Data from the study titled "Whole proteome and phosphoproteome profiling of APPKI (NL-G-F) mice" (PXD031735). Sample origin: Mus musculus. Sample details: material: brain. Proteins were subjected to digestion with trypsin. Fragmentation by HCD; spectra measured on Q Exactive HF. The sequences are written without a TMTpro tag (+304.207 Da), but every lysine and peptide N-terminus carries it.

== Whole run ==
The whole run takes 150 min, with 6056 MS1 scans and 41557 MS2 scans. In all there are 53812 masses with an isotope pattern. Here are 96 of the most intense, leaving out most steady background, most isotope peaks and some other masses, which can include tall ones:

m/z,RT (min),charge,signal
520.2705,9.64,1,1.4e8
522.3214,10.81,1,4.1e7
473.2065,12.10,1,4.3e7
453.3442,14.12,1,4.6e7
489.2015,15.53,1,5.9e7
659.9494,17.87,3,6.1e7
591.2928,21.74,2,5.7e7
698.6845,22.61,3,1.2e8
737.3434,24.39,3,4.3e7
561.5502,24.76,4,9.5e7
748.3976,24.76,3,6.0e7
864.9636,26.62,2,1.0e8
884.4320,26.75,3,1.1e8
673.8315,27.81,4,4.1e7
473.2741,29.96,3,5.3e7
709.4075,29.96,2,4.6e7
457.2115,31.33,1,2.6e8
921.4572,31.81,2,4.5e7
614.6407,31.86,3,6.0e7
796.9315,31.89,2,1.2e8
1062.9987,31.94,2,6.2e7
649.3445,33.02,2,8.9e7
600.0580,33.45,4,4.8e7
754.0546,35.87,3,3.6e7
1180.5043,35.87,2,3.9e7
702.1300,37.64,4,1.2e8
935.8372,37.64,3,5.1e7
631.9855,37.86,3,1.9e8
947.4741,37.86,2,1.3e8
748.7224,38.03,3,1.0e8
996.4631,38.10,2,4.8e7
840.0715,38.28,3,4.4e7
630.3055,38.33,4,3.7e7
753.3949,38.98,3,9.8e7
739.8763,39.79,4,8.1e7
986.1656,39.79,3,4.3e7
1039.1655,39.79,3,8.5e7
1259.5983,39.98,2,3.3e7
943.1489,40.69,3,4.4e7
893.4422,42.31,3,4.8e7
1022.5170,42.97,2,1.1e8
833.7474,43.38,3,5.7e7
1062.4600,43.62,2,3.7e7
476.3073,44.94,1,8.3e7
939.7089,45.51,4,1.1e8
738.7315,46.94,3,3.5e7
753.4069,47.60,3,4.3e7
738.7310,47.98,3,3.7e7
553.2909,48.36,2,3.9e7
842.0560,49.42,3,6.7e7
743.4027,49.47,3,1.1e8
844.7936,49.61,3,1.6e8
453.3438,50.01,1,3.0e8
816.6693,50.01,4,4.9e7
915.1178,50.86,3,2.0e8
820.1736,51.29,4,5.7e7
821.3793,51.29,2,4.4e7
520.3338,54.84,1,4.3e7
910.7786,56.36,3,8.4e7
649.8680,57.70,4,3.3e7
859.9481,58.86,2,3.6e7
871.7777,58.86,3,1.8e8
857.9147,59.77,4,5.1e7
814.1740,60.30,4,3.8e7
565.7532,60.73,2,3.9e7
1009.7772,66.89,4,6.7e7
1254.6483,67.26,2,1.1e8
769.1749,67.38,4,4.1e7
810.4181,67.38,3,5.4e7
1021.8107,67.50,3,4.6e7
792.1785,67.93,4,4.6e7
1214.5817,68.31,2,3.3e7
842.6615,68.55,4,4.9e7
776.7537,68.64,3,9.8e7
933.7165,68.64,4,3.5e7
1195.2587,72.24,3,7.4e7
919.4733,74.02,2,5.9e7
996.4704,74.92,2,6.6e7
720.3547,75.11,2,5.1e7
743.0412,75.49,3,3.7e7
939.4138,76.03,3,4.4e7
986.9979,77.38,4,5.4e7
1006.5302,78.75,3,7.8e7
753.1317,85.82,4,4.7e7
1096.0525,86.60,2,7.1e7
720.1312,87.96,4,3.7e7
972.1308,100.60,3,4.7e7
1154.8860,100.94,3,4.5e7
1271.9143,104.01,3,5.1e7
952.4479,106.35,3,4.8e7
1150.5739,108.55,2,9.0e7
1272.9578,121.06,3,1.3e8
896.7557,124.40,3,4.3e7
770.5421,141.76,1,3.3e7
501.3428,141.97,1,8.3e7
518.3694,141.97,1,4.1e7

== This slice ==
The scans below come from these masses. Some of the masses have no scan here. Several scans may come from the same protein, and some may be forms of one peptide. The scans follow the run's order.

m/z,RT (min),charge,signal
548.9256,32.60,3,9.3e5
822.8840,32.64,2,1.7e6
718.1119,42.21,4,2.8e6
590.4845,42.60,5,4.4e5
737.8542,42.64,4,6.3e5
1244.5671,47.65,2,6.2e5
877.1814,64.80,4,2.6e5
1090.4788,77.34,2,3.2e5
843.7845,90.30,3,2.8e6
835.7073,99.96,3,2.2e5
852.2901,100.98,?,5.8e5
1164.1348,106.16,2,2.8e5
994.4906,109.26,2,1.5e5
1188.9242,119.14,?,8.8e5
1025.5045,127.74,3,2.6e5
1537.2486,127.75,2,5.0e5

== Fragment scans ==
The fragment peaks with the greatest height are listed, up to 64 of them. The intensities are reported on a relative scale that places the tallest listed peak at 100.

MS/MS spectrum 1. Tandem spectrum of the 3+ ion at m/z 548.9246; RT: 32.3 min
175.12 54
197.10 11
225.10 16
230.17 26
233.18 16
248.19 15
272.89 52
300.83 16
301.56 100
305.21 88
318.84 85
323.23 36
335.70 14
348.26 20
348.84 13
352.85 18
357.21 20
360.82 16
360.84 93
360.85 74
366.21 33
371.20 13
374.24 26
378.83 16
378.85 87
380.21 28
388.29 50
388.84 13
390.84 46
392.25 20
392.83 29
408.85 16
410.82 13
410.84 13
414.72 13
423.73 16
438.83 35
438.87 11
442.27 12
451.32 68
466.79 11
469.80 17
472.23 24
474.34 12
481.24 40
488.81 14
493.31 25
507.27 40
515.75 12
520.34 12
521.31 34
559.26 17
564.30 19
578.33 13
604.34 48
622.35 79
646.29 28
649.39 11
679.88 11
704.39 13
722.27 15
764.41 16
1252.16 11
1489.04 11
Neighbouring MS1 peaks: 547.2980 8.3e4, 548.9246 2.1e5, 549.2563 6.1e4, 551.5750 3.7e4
Assignment: SDGISS[+79.9663]VYYNR
Assignment confidence: 60%
Close rivals: SDGISSVY[+79.9663]YNR (20%); SDGISSVYY[+79.9663]NR (5%)
From: Dynein axonemal intermediate chain 7 (Dnai7, Q6TDU8)
Explained peaks for the leading candidate:
305.21	intact tag
175.12	y(1)
507.27	b(2)
392.25	b(1)
564.30	b(3)
764.41	b(5)

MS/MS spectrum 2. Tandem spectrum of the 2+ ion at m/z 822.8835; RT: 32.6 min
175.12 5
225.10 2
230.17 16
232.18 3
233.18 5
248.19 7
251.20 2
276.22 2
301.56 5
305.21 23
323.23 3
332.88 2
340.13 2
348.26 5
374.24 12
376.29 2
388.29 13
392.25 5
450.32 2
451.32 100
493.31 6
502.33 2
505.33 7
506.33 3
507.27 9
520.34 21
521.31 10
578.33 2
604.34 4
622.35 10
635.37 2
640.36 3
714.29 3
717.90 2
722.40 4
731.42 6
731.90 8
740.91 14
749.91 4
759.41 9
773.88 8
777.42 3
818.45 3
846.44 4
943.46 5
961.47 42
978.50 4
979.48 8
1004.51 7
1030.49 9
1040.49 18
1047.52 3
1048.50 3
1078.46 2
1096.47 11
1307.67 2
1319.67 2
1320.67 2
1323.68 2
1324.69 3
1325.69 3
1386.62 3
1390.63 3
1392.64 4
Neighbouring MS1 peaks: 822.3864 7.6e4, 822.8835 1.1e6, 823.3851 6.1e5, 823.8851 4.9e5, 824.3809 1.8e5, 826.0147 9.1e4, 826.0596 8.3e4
Assignment: SDGIS[+79.9663]SVYYNR
Assignment confidence: 35%
Close rivals: SDGISS[+79.9663]VYYNR (20%); SDGISSVYY[+79.9663]NR (15%); SDGISSVY[+79.9663]YNR (15%)
From: Dynein axonemal intermediate chain 7 (Dnai7, Q6TDU8)
Explained peaks for the leading candidate:
305.21	intact tag
1030.49	b(7)
507.27	b(2)
773.88	prec-H3PO4++
392.25	b(1)
175.12	y(1)

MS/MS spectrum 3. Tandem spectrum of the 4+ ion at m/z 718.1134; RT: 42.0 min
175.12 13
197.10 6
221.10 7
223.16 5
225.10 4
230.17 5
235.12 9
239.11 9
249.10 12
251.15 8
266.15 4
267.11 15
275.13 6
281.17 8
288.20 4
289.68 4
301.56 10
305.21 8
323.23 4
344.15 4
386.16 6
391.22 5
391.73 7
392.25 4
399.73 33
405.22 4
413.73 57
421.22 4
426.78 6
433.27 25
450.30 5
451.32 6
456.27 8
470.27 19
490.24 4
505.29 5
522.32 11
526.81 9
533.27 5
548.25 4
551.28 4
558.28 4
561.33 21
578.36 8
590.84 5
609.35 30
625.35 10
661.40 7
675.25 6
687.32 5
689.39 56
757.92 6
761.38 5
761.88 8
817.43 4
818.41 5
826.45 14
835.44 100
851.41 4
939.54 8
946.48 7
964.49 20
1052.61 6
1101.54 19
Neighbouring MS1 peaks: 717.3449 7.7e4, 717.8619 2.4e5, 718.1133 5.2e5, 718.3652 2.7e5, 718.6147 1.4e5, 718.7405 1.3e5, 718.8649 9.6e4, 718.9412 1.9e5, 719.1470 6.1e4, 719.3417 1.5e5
Assignment: QQQHLLQS[+79.9663]PVSHHEPESPHLR picked at isotope +1
Assignment confidence: 98%
From: Brefeldin A-inhibited guanine nucleotide-exchange protein 1 (Arfgef1, G3X9K3)
Explained peaks:
835.44	y(7)
413.73	b(4)++
689.39	b(3)
609.35	y(5)
433.27	b(1)
561.33	b(2)
964.49	y(8)
470.27	b(5)++
1101.54	y(9)
267.11	internal HE
826.45	b(4)
175.12	y(1)
249.10	internal HE-H2O
522.32	y(4)
625.35	b(8)-H3PO4++
526.81	b(6)++
235.12	internal PH
239.11	internal HE-CO
251.15	internal HL
939.54	b(5)
761.88	y(13)++ M+1
305.21	intact tag
661.40	a(3)
946.48	y(8)-H2O
1052.61	b(6)
197.10	internal SH-CO
275.13	internal HH
687.32	internal PVSHHE
761.38	y(13)++
818.41	y(7)-NH3
223.16	internal HL-CO
505.29	y(4)-NH3
590.84	b(7)++
225.10	internal SH
421.22	internal PVSH
548.25	internal PESPH
817.43	y(7)-H2O
551.28	y(9)++
558.28	internal PVSHH
288.20	y(2)
405.22	b(4)-NH3++

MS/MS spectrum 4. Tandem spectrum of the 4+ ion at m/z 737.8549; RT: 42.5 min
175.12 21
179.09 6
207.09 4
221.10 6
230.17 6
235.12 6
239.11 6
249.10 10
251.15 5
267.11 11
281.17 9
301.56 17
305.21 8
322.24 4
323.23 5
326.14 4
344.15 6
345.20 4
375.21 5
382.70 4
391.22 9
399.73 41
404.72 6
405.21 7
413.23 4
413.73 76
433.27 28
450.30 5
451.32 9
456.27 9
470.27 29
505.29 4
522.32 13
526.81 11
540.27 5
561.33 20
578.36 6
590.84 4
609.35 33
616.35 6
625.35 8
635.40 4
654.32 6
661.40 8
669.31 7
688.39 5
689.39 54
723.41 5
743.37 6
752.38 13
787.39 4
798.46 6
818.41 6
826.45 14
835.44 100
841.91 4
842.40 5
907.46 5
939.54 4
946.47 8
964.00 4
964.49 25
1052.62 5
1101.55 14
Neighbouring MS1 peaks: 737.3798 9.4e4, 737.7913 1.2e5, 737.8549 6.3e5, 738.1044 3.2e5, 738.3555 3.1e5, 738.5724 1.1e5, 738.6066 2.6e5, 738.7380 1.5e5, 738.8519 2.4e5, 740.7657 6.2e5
Assignment: QQQHLLQS[+79.9663]PVS[+79.9663]HHEPESPHLR
Assignment confidence: 99%
From: Brefeldin A-inhibited guanine nucleotide-exchange protein 1 (Arfgef1, G3X9K3)
Explained peaks:
835.44	y(7)
413.73	b(4)++
689.39	b(3)
609.35	y(5)
470.27	b(5)++
433.27	b(1)
964.49	y(8)
175.12	y(1)
561.33	b(2)
826.45	b(4)
1101.55	y(9)
522.32	y(4)
752.38	y(13)-H3PO4++
526.81	b(6)++
267.11	internal HE
249.10	internal HE-H2O
305.21	intact tag
946.47	y(8)-H2O
661.40	a(3)
625.35	b(8)-H3PO4++
405.21	b(4)-NH3++
404.72	b(4)-H2O++
235.12	internal PH
239.11	internal HE-CO
654.32	y(11)-H3PO4++
798.46	a(4)
818.41	y(7)-NH3
251.15	internal HL
1052.62	b(6)
723.41	b(10)-H3PO4++
939.54	b(5)
505.29	y(4)-NH3
590.84	b(7)++

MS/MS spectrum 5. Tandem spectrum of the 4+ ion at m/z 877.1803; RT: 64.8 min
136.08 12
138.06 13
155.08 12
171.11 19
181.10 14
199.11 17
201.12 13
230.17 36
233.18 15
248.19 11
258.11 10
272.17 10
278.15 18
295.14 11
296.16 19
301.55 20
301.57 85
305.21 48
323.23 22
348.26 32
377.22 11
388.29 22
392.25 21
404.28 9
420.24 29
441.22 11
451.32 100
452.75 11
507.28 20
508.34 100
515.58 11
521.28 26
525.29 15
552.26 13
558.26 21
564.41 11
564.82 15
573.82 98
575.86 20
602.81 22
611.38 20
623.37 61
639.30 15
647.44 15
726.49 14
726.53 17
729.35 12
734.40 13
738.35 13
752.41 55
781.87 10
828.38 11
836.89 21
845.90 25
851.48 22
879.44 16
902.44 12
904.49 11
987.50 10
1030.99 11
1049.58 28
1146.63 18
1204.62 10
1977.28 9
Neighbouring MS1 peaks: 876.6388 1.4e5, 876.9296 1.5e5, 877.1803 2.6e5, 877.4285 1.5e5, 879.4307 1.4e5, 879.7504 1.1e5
Assignment: RNSGANHYSS[+79.9663]DSQLAEGVTPPTVEDGK picked at isotope +1
Assignment confidence: 55%
Close rivals: RNSGANHYS[+79.9663]SDSQLAEGVTPPTVEDGK picked at isotope +1 (35%)
From: Ankyrin repeat domain-containing protein 34B (Ankrd34b, Q3UUF8)
Explained peaks for the leading candidate:
451.32	y(1)
508.34	y(2)
573.82	y(8)++
623.37	y(3)
752.41	y(4)
305.21	intact tag
1049.58	y(7)
521.28	b(7)++
845.90	b(13)-H3PO4++
602.81	b(8)++
851.48	y(5)
171.11	internal TP-CO
296.16	internal TPP
1146.63	y(8)
278.15	internal TPP-H2O
199.11	internal TP
639.30	internal PPTVED
525.29	y(7)++
564.82	y(8)-H2O++
181.10	internal TP-H2O
201.12	internal VT
734.40	y(4)-H2O
738.35	b(11)-H3PO4++
136.08	imm(Y)
902.44	b(14)-H3PO4++
1030.99	b(17)-H3PO4++
452.75	b(6)++
904.49	b(6)
258.11	internal AEG
781.87	b(12)-H3PO4++
1204.62	b(8)

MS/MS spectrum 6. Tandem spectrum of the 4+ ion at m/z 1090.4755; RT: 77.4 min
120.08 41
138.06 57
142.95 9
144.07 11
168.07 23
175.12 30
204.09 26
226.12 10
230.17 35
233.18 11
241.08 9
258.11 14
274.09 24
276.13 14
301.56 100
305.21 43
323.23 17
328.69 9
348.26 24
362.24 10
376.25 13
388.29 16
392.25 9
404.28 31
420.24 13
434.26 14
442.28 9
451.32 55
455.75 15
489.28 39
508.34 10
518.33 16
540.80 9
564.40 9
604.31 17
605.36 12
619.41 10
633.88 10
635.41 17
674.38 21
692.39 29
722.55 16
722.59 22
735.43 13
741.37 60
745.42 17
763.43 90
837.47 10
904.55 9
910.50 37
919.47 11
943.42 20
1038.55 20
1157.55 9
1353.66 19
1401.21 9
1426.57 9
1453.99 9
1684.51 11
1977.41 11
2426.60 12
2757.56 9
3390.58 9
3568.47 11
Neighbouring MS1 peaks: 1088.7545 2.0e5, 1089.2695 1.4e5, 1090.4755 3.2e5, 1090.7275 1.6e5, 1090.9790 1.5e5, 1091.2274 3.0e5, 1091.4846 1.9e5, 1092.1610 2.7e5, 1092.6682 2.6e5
Assignment: VNSSAFQEADIVS[+79.9663]SKDSGHGDS[+79.9663]EQGDSDHDVTNR
Assignment confidence: 15%
Close rivals: VNSSAFQEADIVS[+79.9663]SKDS[+79.9663]GHGDSEQGDSDHDVTNR (15%); VNSSAFQEADIVSSKDS[+79.9663]GHGDS[+79.9663]EQGDSDHDVTNR (15%); VNSSAFQEADIVSS[+79.9663]KDSGHGDS[+79.9663]EQGDSDHDVTNR (15%)
From: MKIAA1400 protein (Pcdh10, Q80TE2), if the peptide is right
Explained peaks for the leading candidate:
763.43	b(5)
741.37	y(6)
305.21	intact tag
120.08	imm(F)
489.28	y(4)
910.50	b(6)
404.28	b(1)
175.12	y(1)
692.39	b(4)
674.38	b(4)-H2O
943.42	y(8)
1038.55	b(7)
1353.66	b(10)
745.42	b(5)-H2O
604.31	y(5)
518.33	b(2)
735.43	a(5)
605.36	b(3)

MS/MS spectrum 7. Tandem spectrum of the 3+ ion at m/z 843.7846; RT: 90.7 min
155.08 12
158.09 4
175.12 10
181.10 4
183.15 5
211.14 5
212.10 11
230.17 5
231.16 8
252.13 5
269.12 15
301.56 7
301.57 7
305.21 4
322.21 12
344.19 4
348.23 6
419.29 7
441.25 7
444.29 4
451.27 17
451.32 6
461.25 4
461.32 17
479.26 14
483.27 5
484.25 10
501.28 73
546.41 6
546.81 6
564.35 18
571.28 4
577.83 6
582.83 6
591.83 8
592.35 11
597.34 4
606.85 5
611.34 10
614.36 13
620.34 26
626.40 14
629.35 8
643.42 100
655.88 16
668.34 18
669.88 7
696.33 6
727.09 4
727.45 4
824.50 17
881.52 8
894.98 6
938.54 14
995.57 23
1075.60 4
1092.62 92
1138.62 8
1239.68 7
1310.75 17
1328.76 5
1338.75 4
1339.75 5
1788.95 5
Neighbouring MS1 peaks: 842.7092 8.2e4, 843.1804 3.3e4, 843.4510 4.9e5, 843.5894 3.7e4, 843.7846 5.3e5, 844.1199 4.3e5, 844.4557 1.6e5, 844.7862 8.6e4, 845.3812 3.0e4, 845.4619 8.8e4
Assignment: RLS[+79.9663]PPGGSGSGVPGGGPLLPTAGR picked at isotope +1
Assignment confidence: 95%
From: Neuroligin-2 (Nlgn2, Q69ZK9)
Explained peaks:
643.42	b(3)-H3PO4
1092.62	y(12)
501.28	y(5)
620.34	b(11)-H3PO4++
995.57	y(11)
461.32	b(1)
824.50	y(8)
269.12	internal PGGG
479.26	internal PGGGPL
938.54	y(10)
614.36	y(6)
322.21	b(3)-H3PO4++
155.08	internal PG
212.10	internal PGG
484.25	y(5)-NH3
175.12	y(1)
591.83	b(10)-H3PO4++
231.16	b(1)++
881.52	y(9)
1239.68	b(11)-H3PO4
669.88	b(12)-H3PO4++
546.41	a(2)
546.81	y(12)++
211.14	internal PL
183.15	internal PL-CO
483.27	y(5)-H2O
1339.75	b(12)-H3PO4 M+1
252.13	internal PPG
158.09	y(1)-NH3
1338.75	b(12)-H3PO4
597.34	y(6)-NH3
727.45	y(7)
305.21	intact tag
1075.60	y(12)-NH3

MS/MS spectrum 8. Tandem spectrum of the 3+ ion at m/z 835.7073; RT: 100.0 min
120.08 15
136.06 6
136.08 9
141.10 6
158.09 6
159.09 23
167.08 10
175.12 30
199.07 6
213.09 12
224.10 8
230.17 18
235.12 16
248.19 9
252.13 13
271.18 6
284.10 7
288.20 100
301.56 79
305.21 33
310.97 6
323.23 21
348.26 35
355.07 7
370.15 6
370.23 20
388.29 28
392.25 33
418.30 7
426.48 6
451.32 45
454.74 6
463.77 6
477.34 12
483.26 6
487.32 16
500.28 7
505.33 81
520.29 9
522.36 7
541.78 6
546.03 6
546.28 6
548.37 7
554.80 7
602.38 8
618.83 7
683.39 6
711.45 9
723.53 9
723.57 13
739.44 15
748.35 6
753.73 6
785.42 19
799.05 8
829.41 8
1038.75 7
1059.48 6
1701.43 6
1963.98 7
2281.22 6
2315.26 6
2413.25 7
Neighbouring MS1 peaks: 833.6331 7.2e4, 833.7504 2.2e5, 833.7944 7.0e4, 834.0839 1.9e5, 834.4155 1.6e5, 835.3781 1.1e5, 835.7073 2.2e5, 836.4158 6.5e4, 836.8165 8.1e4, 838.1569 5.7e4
Assignment: SLPHWNS[+79.9663]QSS[+79.9663]MPSTPDLR picked at isotope +1
Assignment confidence: 55%
Close rivals: SLPHWNS[+79.9663]QS[+79.9663]SMPSTPDLR picked at isotope +1 (45%)
From: FERM domain-containing protein 4A (Frmd4a, Q8BIE6)
Explained peaks for the leading candidate:
288.20	y(2)
505.33	b(2)
305.21	intact tag
392.25	b(1)
175.12	y(1)
159.09	imm(W)
370.23	b(4)++
785.42	y(7)
487.32	b(2)-H2O
235.12	internal PH
739.44	b(4)
477.34	a(2)
213.09	internal PD
520.29	b(6)++
711.45	a(4)
602.38	b(3)
554.80	b(7)-H3PO4++
618.83	b(8)-H3PO4++
500.28	y(4)
158.09	y(1)-NH3
271.18	y(2)-NH3
483.26	y(4)-NH3

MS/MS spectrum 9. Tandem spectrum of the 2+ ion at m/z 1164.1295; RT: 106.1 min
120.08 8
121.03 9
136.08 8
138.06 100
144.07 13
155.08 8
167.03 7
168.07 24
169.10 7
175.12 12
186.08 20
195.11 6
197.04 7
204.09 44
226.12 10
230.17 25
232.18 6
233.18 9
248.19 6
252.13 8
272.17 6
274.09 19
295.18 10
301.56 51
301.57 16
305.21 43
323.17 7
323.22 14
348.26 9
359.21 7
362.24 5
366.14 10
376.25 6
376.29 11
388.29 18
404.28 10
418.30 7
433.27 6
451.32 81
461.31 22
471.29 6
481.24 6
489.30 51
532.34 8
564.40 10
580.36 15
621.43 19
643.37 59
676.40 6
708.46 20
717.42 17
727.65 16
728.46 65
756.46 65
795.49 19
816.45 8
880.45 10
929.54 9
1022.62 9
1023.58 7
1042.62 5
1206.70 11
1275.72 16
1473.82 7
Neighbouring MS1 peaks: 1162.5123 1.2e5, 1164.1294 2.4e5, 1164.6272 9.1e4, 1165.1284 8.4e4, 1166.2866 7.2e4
Assignment: PSPGIPTS[+79.9663]PSNLSSGLK
Assignment confidence: 90%
Close rivals: PSPGIPT[+79.9663]SPSNLSSGLK (5%)
From: Regulation of nuclear pre-mRNA domain-containing protein 2 (Rprd2, Q6NXI6)
Explained peaks for the leading candidate:
451.32	y(1)
756.46	b(5)
728.46	a(5)
643.37	b(4)
489.30	b(2)
305.21	intact tag
461.31	a(2)
708.46	y(4)
621.43	y(3)
795.49	y(5)
1275.72	y(10)-H3PO4
1206.70	y(9)
564.40	y(2)
1022.62	y(7)
1023.58	b(8)-H3PO4
1473.82	y(12)-H3PO4
471.29	b(2)-H2O

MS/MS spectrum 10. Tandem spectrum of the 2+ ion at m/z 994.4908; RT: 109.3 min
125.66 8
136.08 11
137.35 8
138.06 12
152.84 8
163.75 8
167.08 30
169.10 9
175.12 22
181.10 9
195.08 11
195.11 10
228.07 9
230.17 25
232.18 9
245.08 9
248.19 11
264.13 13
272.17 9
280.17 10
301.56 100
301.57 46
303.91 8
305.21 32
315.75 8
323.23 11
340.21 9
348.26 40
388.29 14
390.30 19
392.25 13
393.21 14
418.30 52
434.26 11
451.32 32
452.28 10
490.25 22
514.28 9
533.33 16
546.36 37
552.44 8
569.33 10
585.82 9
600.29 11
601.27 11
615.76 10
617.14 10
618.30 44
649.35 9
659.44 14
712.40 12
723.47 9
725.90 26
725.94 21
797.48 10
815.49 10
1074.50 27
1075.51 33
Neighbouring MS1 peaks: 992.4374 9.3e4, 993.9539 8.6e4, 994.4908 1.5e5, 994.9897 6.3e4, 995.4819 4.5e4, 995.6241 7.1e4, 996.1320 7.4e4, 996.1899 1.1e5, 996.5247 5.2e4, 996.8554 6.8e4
Assignment: LQISS[+79.9663]PPFDQPMSR picked at isotope +1
Assignment confidence: 70%
Close rivals: LQIS[+79.9663]SPPFDQPMSR picked at isotope +1 (20%)
From: Cyclin-dependent kinase 17 (Cdk17, Q8K0D0)
Explained peaks for the leading candidate:
418.30	b(1)
618.30	y(5)
546.36	b(2)
1075.51	y(9) M+1
305.21	intact tag
1074.50	y(9)
175.12	y(1)
490.25	y(4)
390.30	a(1)
659.44	b(3)
600.29	y(5)-H2O
601.27	y(5)-NH3
815.49	b(5)-H3PO4

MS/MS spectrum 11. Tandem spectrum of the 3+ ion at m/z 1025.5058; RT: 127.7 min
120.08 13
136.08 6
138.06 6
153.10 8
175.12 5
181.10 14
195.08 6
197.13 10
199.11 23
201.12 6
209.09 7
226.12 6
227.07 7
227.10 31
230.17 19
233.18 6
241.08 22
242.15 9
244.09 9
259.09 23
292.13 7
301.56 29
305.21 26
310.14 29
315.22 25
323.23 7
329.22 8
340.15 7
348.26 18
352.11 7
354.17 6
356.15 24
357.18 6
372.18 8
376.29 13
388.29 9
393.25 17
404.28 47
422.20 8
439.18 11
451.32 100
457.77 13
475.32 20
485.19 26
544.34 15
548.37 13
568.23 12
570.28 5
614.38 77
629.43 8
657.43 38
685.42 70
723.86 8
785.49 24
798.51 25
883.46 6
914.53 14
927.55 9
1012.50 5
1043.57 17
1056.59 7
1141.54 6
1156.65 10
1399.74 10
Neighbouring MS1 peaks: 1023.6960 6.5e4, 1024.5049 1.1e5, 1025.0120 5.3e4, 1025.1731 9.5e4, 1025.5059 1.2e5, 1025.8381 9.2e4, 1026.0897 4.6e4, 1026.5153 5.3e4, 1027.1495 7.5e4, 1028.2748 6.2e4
Assignment: VAS[+79.9663]LQEELQDIT[+79.9663]PEEEIAYK picked at isotope +1
Assignment confidence: 99%
From: Ankyrin repeat domain-containing protein 34B (Ankrd34b, Q3UUF8)
Explained peaks:
451.32	y(1)
614.38	y(2)
685.42	y(3)
404.28	b(1)
657.43	b(4)-H3PO4
227.10	internal PE
305.21	intact tag
485.19	internal PEEE
798.51	y(4)
785.49	b(5)-H3PO4
356.15	internal PEE
259.09	internal EE
199.11	internal PE-CO
241.08	internal EE-H2O
475.32	b(2)
1043.57	b(7)-H3PO4
544.34	b(3)-H3PO4
914.53	b(6)-H3PO4
376.29	a(1)
1156.65	b(8)-H3PO4
1399.74	b(10)-H3PO4
927.55	y(5)
242.15	internal LQ
244.09	internal QD
372.18	internal EEL
209.09	internal PE-H2O
1056.59	y(6)
136.08	imm(Y)
354.17	internal EEL-H2O
357.18	internal LQD
883.46	b(5)
1141.54	b(7)
1012.50	b(6)

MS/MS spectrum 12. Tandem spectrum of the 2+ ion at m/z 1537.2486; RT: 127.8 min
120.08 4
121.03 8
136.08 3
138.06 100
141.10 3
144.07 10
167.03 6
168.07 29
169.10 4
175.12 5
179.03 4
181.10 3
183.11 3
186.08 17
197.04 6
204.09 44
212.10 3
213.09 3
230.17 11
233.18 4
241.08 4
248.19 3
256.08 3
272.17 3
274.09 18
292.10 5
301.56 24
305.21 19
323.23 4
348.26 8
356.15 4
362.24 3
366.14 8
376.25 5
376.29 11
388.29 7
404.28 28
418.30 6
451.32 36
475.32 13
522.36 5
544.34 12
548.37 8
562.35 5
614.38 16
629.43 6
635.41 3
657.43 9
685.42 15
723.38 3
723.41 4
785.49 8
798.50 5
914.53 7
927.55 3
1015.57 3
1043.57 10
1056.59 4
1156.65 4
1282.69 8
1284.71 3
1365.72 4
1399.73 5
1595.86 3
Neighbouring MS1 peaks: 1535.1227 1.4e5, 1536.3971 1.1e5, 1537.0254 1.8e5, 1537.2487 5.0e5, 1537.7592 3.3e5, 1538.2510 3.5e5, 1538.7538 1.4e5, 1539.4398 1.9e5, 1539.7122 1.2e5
Assignment: VAS[+79.9663]LQEELQDIT[+79.9663]PEEEIAYK
Assignment confidence: 99%
From: Ankyrin repeat domain-containing protein 34B (Ankrd34b, Q3UUF8)
Explained peaks:
451.32	y(1)
404.28	b(1)
305.21	intact tag
614.38	y(2)
685.42	y(3)
475.32	b(2)
544.34	b(3)-H3PO4
376.29	a(1)
1043.57	b(7)-H3PO4
657.43	b(4)-H3PO4
1282.69	y(8)
785.49	b(5)-H3PO4
914.53	b(6)-H3PO4
1399.73	b(10)-H3PO4
798.50	y(4)
1156.65	b(8)-H3PO4
1056.59	y(6)
356.15	internal PEE
1365.72	y(9)-H3PO4
136.08	imm(Y)
1284.71	b(9)-H3PO4
927.55	y(5)

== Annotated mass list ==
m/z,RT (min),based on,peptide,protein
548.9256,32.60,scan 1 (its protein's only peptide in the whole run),SDGISS[+79.9663]VYYNR (site uncertain),Dnai7 (rests on one peptide)
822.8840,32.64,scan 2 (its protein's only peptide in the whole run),SDGIS[+79.9663]SVYYNR (site uncertain),Dnai7 (rests on one peptide)
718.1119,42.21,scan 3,QQQHLLQS[+79.9663]PVSHHEPESPHLR picked at isotope +1,Arfgef1
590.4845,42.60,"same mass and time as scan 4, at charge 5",QQQHLLQS[+79.9663]PVS[+79.9663]HHEPESPHLR,Arfgef1
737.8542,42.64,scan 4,QQQHLLQS[+79.9663]PVS[+79.9663]HHEPESPHLR,Arfgef1
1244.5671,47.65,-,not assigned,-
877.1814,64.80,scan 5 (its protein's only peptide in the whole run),RNSGANHYSS[+79.9663]DSQLAEGVTPPTVEDGK picked at isotope +1 (site uncertain),Ankrd34b (rests on one peptide)
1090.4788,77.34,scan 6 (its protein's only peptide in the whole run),VNSSAFQEADIVS[+79.9663]SKDSGHGDS[+79.9663]EQGDSDHDVTNR (only a guess),"Pcdh10, if the peptide is right (rests on one peptide)"
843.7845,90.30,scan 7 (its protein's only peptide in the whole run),RLS[+79.9663]PPGGSGSGVPGGGPLLPTAGR picked at isotope +1,Nlgn2 (rests on one peptide)
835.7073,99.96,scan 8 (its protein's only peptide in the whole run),SLPHWNS[+79.9663]QSS[+79.9663]MPSTPDLR picked at isotope +1 (site uncertain),Frmd4a (rests on one peptide)
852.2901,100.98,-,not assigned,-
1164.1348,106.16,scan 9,PSPGIPTS[+79.9663]PSNLSSGLK (site uncertain),Rprd2
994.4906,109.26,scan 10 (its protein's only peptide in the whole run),LQISS[+79.9663]PPFDQPMSR picked at isotope +1 (site uncertain),Cdk17 (rests on one peptide)
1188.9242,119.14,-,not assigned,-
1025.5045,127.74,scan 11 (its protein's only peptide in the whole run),VAS[+79.9663]LQEELQDIT[+79.9663]PEEEIAYK picked at isotope +1,Ankrd34b (rests on one peptide)
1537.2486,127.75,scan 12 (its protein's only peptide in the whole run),VAS[+79.9663]LQEELQDIT[+79.9663]PEEEIAYK,Ankrd34b (rests on one peptide)

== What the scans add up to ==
- Scans 5, 11 and 12: 2 peptides of Ankyrin repeat domain-containing protein 34B (Ankrd34b, Q3UUF8). These scans cover residues 258-277 and 358-384 of its 508 residues.